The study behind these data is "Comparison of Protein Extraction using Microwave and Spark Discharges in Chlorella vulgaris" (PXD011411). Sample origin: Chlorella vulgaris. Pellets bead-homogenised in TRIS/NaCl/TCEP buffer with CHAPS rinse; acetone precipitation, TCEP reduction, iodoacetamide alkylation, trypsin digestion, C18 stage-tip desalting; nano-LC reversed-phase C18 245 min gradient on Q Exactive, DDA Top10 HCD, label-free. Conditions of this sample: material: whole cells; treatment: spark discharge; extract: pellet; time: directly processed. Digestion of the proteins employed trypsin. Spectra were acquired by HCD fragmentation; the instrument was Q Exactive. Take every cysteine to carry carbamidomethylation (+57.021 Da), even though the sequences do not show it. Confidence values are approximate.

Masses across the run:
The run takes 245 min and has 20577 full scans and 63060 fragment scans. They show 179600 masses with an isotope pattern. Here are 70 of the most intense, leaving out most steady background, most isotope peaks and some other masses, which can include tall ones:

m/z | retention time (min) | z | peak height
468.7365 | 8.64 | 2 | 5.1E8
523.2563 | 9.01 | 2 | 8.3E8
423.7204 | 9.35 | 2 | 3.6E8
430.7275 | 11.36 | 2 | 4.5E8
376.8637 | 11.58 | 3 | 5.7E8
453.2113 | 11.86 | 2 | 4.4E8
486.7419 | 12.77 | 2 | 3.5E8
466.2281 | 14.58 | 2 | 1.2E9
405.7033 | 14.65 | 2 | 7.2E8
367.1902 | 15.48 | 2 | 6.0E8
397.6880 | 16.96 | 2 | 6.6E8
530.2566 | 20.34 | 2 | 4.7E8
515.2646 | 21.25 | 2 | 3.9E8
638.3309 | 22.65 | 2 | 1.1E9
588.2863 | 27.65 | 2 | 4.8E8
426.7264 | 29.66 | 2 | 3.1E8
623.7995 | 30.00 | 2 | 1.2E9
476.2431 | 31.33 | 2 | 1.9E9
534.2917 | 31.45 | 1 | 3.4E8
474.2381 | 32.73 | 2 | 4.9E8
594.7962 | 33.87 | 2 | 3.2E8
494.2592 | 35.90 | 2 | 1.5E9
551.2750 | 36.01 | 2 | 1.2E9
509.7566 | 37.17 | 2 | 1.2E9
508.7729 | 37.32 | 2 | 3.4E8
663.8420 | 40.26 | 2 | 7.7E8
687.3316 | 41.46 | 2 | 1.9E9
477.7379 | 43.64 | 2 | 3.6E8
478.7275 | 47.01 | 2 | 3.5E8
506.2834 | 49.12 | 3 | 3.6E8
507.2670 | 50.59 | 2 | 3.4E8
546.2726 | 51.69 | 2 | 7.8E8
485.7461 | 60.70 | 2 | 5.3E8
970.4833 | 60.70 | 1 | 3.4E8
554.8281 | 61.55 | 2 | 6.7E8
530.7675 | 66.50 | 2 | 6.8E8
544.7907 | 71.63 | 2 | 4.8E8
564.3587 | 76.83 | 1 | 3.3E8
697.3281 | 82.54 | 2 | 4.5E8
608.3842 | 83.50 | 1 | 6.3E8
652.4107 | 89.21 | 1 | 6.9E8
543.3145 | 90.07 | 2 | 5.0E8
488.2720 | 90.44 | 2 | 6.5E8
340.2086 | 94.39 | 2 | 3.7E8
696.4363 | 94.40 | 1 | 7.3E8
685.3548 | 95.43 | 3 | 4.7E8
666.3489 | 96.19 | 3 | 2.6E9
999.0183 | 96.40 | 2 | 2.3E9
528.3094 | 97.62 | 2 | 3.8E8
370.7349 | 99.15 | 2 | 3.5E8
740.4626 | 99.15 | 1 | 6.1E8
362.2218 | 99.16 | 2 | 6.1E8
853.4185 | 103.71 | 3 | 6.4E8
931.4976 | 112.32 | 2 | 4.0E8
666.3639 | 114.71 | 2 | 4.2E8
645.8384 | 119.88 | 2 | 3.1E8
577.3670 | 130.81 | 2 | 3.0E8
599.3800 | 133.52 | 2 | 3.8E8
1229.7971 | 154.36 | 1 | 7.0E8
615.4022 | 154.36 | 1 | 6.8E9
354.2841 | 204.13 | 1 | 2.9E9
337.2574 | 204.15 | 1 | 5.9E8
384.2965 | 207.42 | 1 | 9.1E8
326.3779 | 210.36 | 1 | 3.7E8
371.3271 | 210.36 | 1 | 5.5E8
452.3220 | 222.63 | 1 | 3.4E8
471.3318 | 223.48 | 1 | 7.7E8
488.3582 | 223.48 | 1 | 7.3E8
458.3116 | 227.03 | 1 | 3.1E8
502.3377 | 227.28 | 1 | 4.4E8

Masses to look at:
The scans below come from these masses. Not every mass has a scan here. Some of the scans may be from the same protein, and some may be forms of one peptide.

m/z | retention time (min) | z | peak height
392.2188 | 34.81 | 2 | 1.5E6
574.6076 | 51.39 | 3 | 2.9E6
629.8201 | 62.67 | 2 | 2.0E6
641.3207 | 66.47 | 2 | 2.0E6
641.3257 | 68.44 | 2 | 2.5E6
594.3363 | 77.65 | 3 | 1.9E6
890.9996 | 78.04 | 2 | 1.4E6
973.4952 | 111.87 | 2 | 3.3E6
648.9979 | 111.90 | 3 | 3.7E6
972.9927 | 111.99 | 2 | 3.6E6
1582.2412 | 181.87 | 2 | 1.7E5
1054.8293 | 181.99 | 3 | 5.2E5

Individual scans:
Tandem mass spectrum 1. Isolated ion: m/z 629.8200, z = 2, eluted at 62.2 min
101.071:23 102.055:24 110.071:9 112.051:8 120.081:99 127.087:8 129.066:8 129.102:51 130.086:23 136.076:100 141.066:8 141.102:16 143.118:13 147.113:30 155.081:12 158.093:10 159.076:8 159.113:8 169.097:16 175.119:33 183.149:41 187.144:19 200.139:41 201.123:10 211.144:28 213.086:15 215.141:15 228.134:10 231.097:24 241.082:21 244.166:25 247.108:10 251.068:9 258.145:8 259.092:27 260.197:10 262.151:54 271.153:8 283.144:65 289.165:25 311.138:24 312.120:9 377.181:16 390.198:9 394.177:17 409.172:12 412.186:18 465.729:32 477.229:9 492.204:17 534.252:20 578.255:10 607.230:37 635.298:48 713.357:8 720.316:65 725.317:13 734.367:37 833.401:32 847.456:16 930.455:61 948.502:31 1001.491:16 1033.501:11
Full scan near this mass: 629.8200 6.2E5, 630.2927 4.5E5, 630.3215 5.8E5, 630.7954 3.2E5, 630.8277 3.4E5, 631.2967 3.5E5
Peptide: FYTLVTGSNEK - 0.99
Interpreted peaks: 102.055 [Imm-E]; 120.081 [Imm-F]; 129.102 [y1-H2O]; 130.086 [y1-NH3]; 136.076 [Imm-Y]; 147.113 [y1]; 258.145 [y2-H2O]; 283.144 [a2]; 311.138 [b2]; 390.198 [y3]; 394.177 [b3-H2O]; 412.186 [b3]; 477.229 [y4]; 534.252 [y5]; 635.298 [y6]; 734.367 [y7]; 847.456 [y8]; 948.502 [y9]

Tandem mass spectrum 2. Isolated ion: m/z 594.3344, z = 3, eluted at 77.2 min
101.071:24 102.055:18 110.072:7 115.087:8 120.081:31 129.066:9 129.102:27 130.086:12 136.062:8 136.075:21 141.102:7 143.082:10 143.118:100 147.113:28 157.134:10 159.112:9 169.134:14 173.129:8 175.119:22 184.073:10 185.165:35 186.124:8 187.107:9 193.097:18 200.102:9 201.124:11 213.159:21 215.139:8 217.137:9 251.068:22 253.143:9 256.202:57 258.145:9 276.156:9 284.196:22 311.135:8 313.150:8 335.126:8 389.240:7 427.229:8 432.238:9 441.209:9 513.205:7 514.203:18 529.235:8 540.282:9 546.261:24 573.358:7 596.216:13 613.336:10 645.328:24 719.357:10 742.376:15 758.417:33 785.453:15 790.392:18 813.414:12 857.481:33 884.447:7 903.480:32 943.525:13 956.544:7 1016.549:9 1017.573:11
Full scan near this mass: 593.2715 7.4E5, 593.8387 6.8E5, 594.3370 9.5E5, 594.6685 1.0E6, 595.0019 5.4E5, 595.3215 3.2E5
Peptide: VLTAPSQQVVLVNAGER - 0.90
Interpreted peaks: 101.071 [Imm-Q]; 102.055 [Imm-E]; 175.119 [y1]; 185.165 [a2]; 213.159 [b2]; 313.150 [internal-PSQ]; 441.209 [internal-PSQQ]; 529.235 [y5-NH3]; 546.261 [y5]; 645.328 [y6]; 758.417 [y7]; 857.481 [y8]; 956.544 [y9]

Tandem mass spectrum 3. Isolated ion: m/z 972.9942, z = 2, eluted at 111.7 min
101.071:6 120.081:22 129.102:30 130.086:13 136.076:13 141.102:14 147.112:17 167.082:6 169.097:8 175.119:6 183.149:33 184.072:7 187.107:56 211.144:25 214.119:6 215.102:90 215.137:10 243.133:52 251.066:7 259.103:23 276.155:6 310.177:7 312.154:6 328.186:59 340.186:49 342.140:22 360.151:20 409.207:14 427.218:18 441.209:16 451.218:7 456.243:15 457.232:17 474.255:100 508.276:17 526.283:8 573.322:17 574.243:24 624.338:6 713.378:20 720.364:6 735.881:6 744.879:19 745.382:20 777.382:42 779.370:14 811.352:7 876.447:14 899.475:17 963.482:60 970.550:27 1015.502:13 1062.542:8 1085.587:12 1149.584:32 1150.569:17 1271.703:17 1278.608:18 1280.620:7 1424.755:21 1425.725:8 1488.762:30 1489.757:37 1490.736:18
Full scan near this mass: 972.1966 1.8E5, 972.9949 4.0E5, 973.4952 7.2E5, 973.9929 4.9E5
Peptide: DVIEPLESVSVGM(+15.99)VPTEK - 0.99
Interpreted peaks: 129.102 [y1-H2O]; 130.086 [y1-NH3]; 147.112 [y1]; 183.149 [internal-PL-CO]; 187.107 [a2]; 211.144 [internal-PL]; 215.102 [b2]; 215.137 [internal-IE-CO]; 243.133 [internal-IE]; 276.155 [y2]; 310.177 [b3-H2O]; 328.186 [b3]; 340.186 [internal-IEP]; 427.218 [internal-PLES]; 456.243 [y4-H2O]; 457.232 [b4]; 474.255 [y4]; 526.283 [internal-PLESV]; 573.322 [y5]; 713.378 [y7-CH4SO]; 720.364 [y6]; 735.881 [y14-H2O 2+]; 744.879 [y14 2+]; 745.382 [y14 2+ isotope]; 777.382 [y7]; 876.447 [y8]; 963.482 [y9]; 1062.542 [y10]; 1085.587 [y11-CH4SO]; 1149.584 [y11]; 1278.608 [y12]; 1424.755 [y14-CH4SO]; 1488.762 [y14]; 1489.757 [y14 isotope]

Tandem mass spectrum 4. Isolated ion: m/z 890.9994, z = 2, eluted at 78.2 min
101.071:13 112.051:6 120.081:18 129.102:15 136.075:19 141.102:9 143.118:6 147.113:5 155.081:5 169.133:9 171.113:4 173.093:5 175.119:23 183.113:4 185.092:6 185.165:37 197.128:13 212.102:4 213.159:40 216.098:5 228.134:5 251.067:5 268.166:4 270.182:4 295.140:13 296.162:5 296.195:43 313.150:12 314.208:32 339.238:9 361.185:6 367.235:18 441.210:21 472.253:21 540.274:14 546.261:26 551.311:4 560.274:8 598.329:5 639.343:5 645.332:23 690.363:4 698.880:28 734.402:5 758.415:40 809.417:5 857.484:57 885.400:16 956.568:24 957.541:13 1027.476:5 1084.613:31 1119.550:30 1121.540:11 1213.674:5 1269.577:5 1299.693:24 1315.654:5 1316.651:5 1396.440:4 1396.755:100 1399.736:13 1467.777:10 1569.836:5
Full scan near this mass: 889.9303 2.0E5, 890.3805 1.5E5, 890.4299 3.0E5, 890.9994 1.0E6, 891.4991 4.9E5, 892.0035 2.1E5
Same neutral mass as scan 2, in a different charge state. The peaks in common include that scan's b2, y1, y5, y6, y7 and y8.
Peptide: VLTAPSQQVVLVNAGER - 0.99
Interpreted peaks: 101.071 [Imm-Q]; 155.081 [internal-TA-H2O]; 173.093 [internal-TA]; 175.119 [y1]; 185.092 [internal-PS]; 185.165 [a2]; 213.159 [b2]; 216.098 [internal-SQ]; 228.134 [internal-QV]; 295.140 [internal-PSQ-H2O]; 296.195 [b3-H2O]; 313.150 [internal-PSQ]; 314.208 [b3]; 361.185 [y3]; 367.235 [b4-H2O]; 441.210 [internal-PSQQ]; 540.274 [internal-PSQQV]; 546.261 [y5]; 598.329 [y11-NH3 2+]; 639.343 [internal-PSQQVV]; 645.332 [y6]; 690.363 [y13-NH3 2+]; 698.880 [y13 2+]; 734.402 [y14 2+]; 758.415 [y7]; 857.484 [y8]; 1084.613 [y10]; 1299.693 [y12]; 1396.755 [y13]; 1467.777 [y14]

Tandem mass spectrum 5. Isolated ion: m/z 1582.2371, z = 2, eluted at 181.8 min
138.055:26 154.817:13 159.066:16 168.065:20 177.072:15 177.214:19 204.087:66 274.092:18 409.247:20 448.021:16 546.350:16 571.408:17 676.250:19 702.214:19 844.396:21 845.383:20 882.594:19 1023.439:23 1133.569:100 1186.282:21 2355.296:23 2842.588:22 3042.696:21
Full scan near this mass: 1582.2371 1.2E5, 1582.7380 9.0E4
Peptide: DPQDGYSFLYPFGWQEVPVDGQDIVYK picked at isotope +1 - 0.55; other - 0.45
Interpreted peaks: 409.247 [y3]; 676.250 [b6]; 1023.439 [b9]; 1133.569 [y10]

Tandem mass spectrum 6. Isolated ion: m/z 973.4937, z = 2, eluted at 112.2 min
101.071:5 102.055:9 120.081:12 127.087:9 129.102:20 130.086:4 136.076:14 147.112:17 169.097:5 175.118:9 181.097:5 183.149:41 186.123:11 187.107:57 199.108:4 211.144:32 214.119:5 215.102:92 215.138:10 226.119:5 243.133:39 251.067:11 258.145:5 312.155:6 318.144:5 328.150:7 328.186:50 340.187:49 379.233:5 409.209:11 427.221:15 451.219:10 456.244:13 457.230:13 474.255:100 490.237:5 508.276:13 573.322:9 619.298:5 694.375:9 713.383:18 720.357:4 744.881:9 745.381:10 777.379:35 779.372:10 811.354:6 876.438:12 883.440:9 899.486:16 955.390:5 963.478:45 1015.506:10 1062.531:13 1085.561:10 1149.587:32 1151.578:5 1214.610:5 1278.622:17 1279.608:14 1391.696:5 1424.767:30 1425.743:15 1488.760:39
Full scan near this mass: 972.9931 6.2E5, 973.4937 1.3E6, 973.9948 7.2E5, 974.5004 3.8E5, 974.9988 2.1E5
Peptide: DVIEPLESVSVGM(+15.99)VPTEK picked at isotope +1 - 0.99
Interpreted peaks: 102.055 [Imm-E]; 129.102 [y1-H2O]; 130.086 [y1-NH3]; 147.112 [y1]; 181.097 [internal-PT-H2O]; 183.149 [internal-PL-CO]; 187.107 [a2]; 199.108 [internal-PT]; 211.144 [internal-PL]; 215.102 [b2]; 215.138 [internal-IE-CO]; 243.133 [internal-IE]; 258.145 [y2-H2O]; 328.150 [internal-PTE]; 328.186 [b3]; 340.187 [internal-IEP]; 427.221 [internal-PLES]; 456.244 [y4-H2O]; 457.230 [b4]; 474.255 [y4]; 573.322 [y5]; 713.383 [y7-CH4SO]; 720.357 [y6]; 744.881 [y14 2+]; 745.381 [y14 2+ isotope]; 777.379 [y7]; 876.438 [y8]; 883.440 [b8]; 899.486 [y9-CH4SO]; 963.478 [y9]; 1149.587 [y11]; 1278.622 [y12]; 1391.696 [y13]; 1424.767 [y14-CH4SO]; 1488.760 [y14]

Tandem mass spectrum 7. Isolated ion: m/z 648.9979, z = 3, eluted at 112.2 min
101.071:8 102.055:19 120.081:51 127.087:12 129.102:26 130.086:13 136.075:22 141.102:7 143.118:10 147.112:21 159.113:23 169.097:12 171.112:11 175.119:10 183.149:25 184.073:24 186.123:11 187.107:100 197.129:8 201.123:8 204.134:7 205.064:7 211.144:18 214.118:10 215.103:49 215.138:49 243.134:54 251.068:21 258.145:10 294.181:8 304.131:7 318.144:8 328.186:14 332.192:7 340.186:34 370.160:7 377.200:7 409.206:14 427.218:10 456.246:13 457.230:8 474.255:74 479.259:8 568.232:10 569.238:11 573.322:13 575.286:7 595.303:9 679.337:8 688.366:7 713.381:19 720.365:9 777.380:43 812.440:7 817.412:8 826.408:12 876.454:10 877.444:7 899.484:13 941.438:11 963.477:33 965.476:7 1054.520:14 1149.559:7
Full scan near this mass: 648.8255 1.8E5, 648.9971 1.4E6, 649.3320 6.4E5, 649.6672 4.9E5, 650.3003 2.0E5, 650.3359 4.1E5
Same neutral mass as scan 3, at another charge. Shared peaks include scan 3's b4, y1, y4, y5, y6, y7, y8 and y9.
Peptide: DVIEPLESVSVGM(+15.99)VPTEK - 0.99
Interpreted peaks: 102.055 [Imm-E]; 129.102 [y1-H2O]; 130.086 [y1-NH3]; 147.112 [y1]; 187.107 [a2]; 215.103 [b2]; 258.145 [y2-H2O]; 304.131 [internal-VGM(+15.99)]; 328.186 [b3]; 340.186 [internal-IEP]; 377.200 [y3]; 427.218 [internal-PLES]; 456.246 [y4-H2O]; 457.230 [b4]; 474.255 [y4]; 573.322 [y5]; 575.286 [y11 2+]; 713.381 [y7-CH4SO]; 720.365 [y6]; 777.380 [y7]; 876.454 [y8]; 899.484 [y9-CH4SO]; 963.477 [y9]
Likely co-fragmented peptide: LELDFAEFQGK (2+, m/z 648.82): 204.134 [y2]; 243.134 [b2]; 332.192 [y3]; 479.259 [y4]; 679.337 [y6]; 826.408 [y7]; 941.438 [y8]; 1054.520 [y9]

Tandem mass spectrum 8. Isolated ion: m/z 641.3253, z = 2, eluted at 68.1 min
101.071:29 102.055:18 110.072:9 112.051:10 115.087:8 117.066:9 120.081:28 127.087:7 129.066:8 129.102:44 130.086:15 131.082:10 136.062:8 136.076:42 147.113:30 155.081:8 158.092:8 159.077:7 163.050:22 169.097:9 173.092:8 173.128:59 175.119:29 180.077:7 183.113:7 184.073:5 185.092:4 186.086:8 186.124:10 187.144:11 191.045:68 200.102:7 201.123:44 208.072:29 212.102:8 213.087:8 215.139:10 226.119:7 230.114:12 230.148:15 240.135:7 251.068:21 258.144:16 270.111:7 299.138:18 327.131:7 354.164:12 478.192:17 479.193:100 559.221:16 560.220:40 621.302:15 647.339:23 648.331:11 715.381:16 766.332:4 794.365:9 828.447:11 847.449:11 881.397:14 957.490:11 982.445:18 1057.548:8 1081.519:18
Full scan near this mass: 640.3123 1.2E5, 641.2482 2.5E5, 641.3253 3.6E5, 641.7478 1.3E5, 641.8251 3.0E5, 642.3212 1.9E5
Peptide: TVVTSFEVEDR - 0.90
Interpreted peaks: 102.055 [Imm-E]; 120.081 [Imm-F]; 158.092 [y1-NH3]; 173.128 [a2]; 175.119 [y1]; 183.113 [b2-H2O]; 201.123 [b2]; 794.365 [y6]; 881.397 [y7]; 982.445 [y8]; 1081.519 [y9]

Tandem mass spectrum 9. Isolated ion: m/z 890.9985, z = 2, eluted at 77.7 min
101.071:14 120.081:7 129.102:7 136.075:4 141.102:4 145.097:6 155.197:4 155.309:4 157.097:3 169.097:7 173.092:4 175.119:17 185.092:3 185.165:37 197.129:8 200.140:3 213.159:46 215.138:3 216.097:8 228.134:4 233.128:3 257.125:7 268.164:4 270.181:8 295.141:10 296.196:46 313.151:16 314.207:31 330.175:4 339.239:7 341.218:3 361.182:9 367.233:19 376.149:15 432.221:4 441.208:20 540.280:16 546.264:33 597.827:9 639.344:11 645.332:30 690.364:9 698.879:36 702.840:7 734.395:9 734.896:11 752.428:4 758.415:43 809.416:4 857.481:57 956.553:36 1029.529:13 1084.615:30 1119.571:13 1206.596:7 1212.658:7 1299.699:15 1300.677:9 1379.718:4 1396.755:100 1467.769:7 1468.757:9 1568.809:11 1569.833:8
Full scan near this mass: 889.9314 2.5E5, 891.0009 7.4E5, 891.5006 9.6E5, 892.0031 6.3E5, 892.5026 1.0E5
The same neutral mass as scan 2, at another charge and at about the same time. Shared peaks include that scan's b2, y1, y5, y6, y7, y8 and y9.
Peptide: VLTAPSQQVVLVNAGER - 0.99
Interpreted peaks: 101.071 [Imm-Q]; 141.102 [internal-AP-CO]; 145.097 [internal-TA-CO]; 157.097 [internal-PS-CO]; 169.097 [internal-AP]; 173.092 [internal-TA]; 175.119 [y1]; 185.092 [internal-PS]; 185.165 [a2]; 197.129 [internal-LT-H2O]; 200.140 [internal-QV-CO]; 213.159 [b2]; 215.138 [internal-LT]; 216.097 [internal-SQ]; 228.134 [internal-QV]; 257.125 [internal-QQ]; 295.141 [internal-PSQ-H2O]; 296.196 [b3-H2O]; 313.151 [internal-PSQ]; 314.207 [b3]; 361.182 [y3]; 367.233 [b4-H2O]; 432.221 [y4]; 441.208 [internal-PSQQ]; 540.280 [internal-PSQQV]; 546.264 [y5]; 597.827 [y11-H2O 2+]; 639.344 [internal-PSQQVV]; 645.332 [y6]; 690.364 [y13-NH3 2+]; 698.879 [y13 2+]; 734.395 [y14 2+]; 734.896 [y14 2+ isotope]; 758.415 [y7]; 857.481 [y8]; 956.553 [y9]; 1084.615 [y10]; 1212.658 [y11]; 1299.699 [y12]; 1379.718 [y13-NH3]; 1396.755 [y13]

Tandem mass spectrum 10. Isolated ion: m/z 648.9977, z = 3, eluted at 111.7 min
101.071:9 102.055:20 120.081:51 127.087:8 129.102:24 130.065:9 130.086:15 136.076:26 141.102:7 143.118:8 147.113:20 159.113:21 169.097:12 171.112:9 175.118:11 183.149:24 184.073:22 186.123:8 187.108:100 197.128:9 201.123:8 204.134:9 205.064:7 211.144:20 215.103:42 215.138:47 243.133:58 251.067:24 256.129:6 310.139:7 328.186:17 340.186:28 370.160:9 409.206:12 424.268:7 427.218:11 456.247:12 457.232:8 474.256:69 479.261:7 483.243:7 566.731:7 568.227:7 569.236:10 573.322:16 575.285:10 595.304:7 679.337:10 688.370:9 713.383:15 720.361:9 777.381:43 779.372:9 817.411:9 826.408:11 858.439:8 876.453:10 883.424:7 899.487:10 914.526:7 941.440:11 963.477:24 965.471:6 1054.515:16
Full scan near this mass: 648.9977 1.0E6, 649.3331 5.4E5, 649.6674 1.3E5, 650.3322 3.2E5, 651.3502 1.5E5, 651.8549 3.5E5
Same precursor as scan 7. Shared peaks include scan 7's y1, y4, y5, y6, y7, y8, y9 and y11 2+.
Peptide: DVIEPLESVSVGM(+15.99)VPTEK - 0.99
Interpreted peaks: 102.055 [Imm-E]; 129.102 [y1-H2O]; 130.086 [y1-NH3]; 147.113 [y1]; 187.108 [a2]; 215.103 [b2]; 328.186 [b3]; 340.186 [internal-IEP]; 427.218 [internal-PLES]; 456.247 [y4-H2O]; 457.232 [b4]; 474.256 [y4]; 573.322 [y5]; 575.285 [y11 2+]; 713.383 [y7-CH4SO]; 720.361 [y6]; 777.381 [y7]; 858.439 [y8-H2O]; 876.453 [y8]; 899.487 [y9-CH4SO]; 963.477 [y9]
Likely co-fragmented peptide: LELDFAEFQGK (2+, m/z 648.83): 204.134 [y2]; 243.133 [b2]; 479.261 [y4]; 679.337 [y6]; 826.408 [y7]; 941.440 [y8]; 1054.515 [y9]

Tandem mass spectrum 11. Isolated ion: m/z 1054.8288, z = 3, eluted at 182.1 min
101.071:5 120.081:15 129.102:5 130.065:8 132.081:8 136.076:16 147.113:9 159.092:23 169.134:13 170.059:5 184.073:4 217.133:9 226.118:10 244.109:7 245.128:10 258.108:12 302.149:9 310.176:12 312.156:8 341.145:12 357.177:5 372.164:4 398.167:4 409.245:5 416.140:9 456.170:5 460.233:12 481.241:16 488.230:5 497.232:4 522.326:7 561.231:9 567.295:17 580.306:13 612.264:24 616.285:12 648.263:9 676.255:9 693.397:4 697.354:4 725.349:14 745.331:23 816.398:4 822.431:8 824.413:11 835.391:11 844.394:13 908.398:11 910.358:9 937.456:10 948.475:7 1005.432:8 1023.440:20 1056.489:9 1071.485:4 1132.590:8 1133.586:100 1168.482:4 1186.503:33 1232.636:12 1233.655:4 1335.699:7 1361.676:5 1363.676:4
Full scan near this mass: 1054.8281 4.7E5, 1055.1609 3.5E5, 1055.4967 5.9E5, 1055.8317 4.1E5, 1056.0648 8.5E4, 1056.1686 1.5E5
Peptide: DPQDGYSFLYPFGWQEVPVDGQDIVYK - 0.99
Interpreted peaks: 101.071 [Imm-Q]; 120.081 [Imm-F]; 129.102 [y1-H2O]; 136.076 [Imm-Y]; 147.113 [y1]; 159.092 [Imm-W]; 217.133 [internal-PF-CO]; 226.118 [internal-PQ]; 244.109 [internal-GW]; 245.128 [internal-PF]; 258.108 [internal-QE]; 302.149 [internal-PFG]; 310.176 [y2]; 312.156 [internal-PVD]; 341.145 [b3]; 357.177 [internal-QEV]; 372.164 [internal-GWQ]; 398.167 [internal-YSF]; 409.245 [y3]; 416.140 [internal-DGQD]; 456.170 [b4]; 460.233 [y8-H2O 2+]; 488.230 [internal-PFGW]; 497.232 [internal-PVDGQ]; 522.326 [y4]; 561.231 [internal-PQDGY]; 567.295 [y10 2+]; 612.264 [internal-PVDGQD]; 616.285 [internal-PFGWQ]; 648.263 [a6]; 676.255 [b6]; 745.331 [internal-PFGWQE]; 822.431 [y7]; 910.358 [b8]; 937.456 [y8]; 1005.432 [b9-H2O]; 1023.440 [b9]; 1133.586 [y10]; 1168.482 [b10-H2O]; 1186.503 [b10]; 1232.636 [y11]; 1361.676 [y12]

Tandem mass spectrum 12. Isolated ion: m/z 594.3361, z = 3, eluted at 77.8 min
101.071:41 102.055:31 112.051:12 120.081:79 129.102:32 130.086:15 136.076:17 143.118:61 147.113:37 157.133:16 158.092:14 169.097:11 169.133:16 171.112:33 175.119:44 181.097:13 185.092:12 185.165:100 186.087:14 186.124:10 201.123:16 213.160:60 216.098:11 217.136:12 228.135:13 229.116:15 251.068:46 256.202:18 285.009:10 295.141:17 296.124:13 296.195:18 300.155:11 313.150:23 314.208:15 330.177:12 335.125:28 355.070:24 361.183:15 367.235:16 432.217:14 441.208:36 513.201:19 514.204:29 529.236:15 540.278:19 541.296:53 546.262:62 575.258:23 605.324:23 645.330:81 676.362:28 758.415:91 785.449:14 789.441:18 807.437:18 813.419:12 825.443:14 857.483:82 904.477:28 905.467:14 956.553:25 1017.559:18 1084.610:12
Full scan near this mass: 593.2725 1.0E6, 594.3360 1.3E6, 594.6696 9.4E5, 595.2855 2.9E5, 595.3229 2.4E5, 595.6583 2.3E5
The same neutral mass as scan 4, at another charge and at about the same time. Recurring here: scan 4's b3, y1, y3, y5, y6, y7, y8 and y10.
Peptide: VLTAPSQQVVLVNAGER - 0.99
Interpreted peaks: 101.071 [Imm-Q]; 102.055 [Imm-E]; 158.092 [y1-NH3]; 169.097 [internal-AP]; 175.119 [y1]; 181.097 [y3 2+]; 185.092 [internal-PS]; 185.165 [a2]; 186.087 [internal-NA]; 213.160 [b2]; 216.098 [internal-SQ]; 228.135 [internal-QV]; 295.141 [internal-PSQ-H2O]; 296.195 [b3-H2O]; 313.150 [internal-PSQ]; 314.208 [b3]; 361.183 [y3]; 367.235 [b4-H2O]; 432.217 [y4]; 441.208 [internal-PSQQ]; 529.236 [y5-NH3]; 540.278 [internal-PSQQV]; 546.262 [y5]; 645.330 [y6]; 758.415 [y7]; 807.437 [b8-H2O]; 825.443 [b8]; 857.483 [y8]; 956.553 [y9]; 1084.610 [y10]

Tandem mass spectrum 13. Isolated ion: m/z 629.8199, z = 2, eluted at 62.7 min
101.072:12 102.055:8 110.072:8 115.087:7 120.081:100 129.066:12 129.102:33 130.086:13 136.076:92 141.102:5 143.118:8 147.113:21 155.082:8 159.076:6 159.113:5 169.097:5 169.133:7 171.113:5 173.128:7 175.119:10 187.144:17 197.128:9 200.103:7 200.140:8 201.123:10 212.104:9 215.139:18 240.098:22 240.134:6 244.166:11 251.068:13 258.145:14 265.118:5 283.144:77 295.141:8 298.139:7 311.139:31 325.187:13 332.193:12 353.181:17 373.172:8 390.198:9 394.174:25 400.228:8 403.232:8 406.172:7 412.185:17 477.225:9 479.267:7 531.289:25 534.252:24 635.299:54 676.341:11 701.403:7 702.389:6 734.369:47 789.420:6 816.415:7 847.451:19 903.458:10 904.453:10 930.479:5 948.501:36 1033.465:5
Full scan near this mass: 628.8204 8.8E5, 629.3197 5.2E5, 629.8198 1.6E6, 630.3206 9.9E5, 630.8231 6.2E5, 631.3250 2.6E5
The same precursor as scan 1. The peaks in common include that scan's y1, y3, y4, y5, y6, y7, y8 and y9.
Peptide: FYTLVTGSNEK - 0.99
Interpreted peaks: 102.055 [Imm-E]; 120.081 [Imm-F]; 129.102 [y1-H2O]; 130.086 [y1-NH3]; 136.076 [Imm-Y]; 147.113 [y1]; 159.076 [internal-TG]; 173.128 [internal-VT-CO]; 187.144 [internal-TL-CO]; 197.128 [internal-TL-H2O]; 201.123 [internal-VT]; 215.139 [internal-TL]; 258.145 [y2-H2O]; 265.118 [internal-YT]; 283.144 [a2]; 311.139 [b2]; 373.172 [y3-NH3]; 390.198 [y3]; 394.174 [b3-H2O]; 412.185 [b3]; 477.225 [y4]; 534.252 [y5]; 635.299 [y6]; 734.369 [y7]; 847.451 [y8]; 930.479 [y9-H2O]; 948.501 [y9]

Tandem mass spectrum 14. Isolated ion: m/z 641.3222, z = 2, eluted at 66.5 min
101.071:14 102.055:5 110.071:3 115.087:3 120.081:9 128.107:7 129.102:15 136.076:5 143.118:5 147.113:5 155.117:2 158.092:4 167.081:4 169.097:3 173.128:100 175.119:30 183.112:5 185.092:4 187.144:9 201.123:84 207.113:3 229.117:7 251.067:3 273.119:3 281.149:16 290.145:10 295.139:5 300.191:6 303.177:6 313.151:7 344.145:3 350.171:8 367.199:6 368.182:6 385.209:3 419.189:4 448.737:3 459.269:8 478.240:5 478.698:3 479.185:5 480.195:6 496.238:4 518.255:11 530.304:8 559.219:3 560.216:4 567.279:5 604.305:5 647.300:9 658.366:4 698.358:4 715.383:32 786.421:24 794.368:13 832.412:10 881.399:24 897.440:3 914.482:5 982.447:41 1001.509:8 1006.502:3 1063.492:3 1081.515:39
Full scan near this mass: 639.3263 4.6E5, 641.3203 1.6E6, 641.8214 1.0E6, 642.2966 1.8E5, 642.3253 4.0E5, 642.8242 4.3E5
Same precursor as scan 8, but 2 min earlier. Shared peaks include that scan's b2, y1, y6, y7, y8 and y9.
Peptide: TVVTSFEVEDR - 0.99
Interpreted peaks: 102.055 [Imm-E]; 120.081 [Imm-F]; 158.092 [y1-NH3]; 173.128 [a2]; 175.119 [y1]; 183.112 [b2-H2O]; 201.123 [b2]; 229.117 [internal-EV]; 273.119 [y2-NH3]; 290.145 [y2]; 300.191 [b3]; 344.145 [internal-VED]; 419.189 [y3]; 518.255 [y4]; 647.300 [y5]; 794.368 [y6]; 881.399 [y7]; 982.447 [y8]; 1081.515 [y9]

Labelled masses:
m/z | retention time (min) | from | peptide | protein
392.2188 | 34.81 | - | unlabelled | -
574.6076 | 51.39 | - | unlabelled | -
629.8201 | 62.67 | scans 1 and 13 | FYTLVTGSNEK | PsbP C-terminal domain-containing protein (A0A9D4TIJ1)
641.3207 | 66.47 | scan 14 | TVVTSFEVEDR | PsbP C-terminal domain-containing protein (A0A9D4TIJ1)
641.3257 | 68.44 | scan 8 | TVVTSFEVEDR | PsbP C-terminal domain-containing protein (A0A9D4TIJ1)
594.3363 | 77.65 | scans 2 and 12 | VLTAPSQQVVLVNAGER | PsbP C-terminal domain-containing protein (A0A9D4TIJ1)
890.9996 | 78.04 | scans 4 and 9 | VLTAPSQQVVLVNAGER | PsbP C-terminal domain-containing protein (A0A9D4TIJ1)
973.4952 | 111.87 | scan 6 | DVIEPLESVSVGM(+15.99)VPTEK picked at isotope +1 | PsbP C-terminal domain-containing protein (A0A9D4TIJ1)
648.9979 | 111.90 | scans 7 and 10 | DVIEPLESVSVGM(+15.99)VPTEK | PsbP C-terminal domain-containing protein (A0A9D4TIJ1)
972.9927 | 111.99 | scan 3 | DVIEPLESVSVGM(+15.99)VPTEK | PsbP C-terminal domain-containing protein (A0A9D4TIJ1)
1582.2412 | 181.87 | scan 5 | DPQDGYSFLYPFGWQEVPVDGQDIVYK picked at isotope +1 (uncertain) | PsbP C-terminal domain-containing protein (A0A9D4TIJ1), if the peptide is right
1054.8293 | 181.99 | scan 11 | DPQDGYSFLYPFGWQEVPVDGQDIVYK | PsbP C-terminal domain-containing protein (A0A9D4TIJ1)

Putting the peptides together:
- Scans 1, 2, 3, 4, 6, 7, 8, 9, 10, 11, 12, 13 and 14: 5 peptides of PsbP C-terminal domain-containing protein (D9Q98_008738, A0A9D4TIJ1). These scans cover residues 75-119, 139-155, 189-199 and 210-220 of its 223 residues. Scan 5 may belong here too.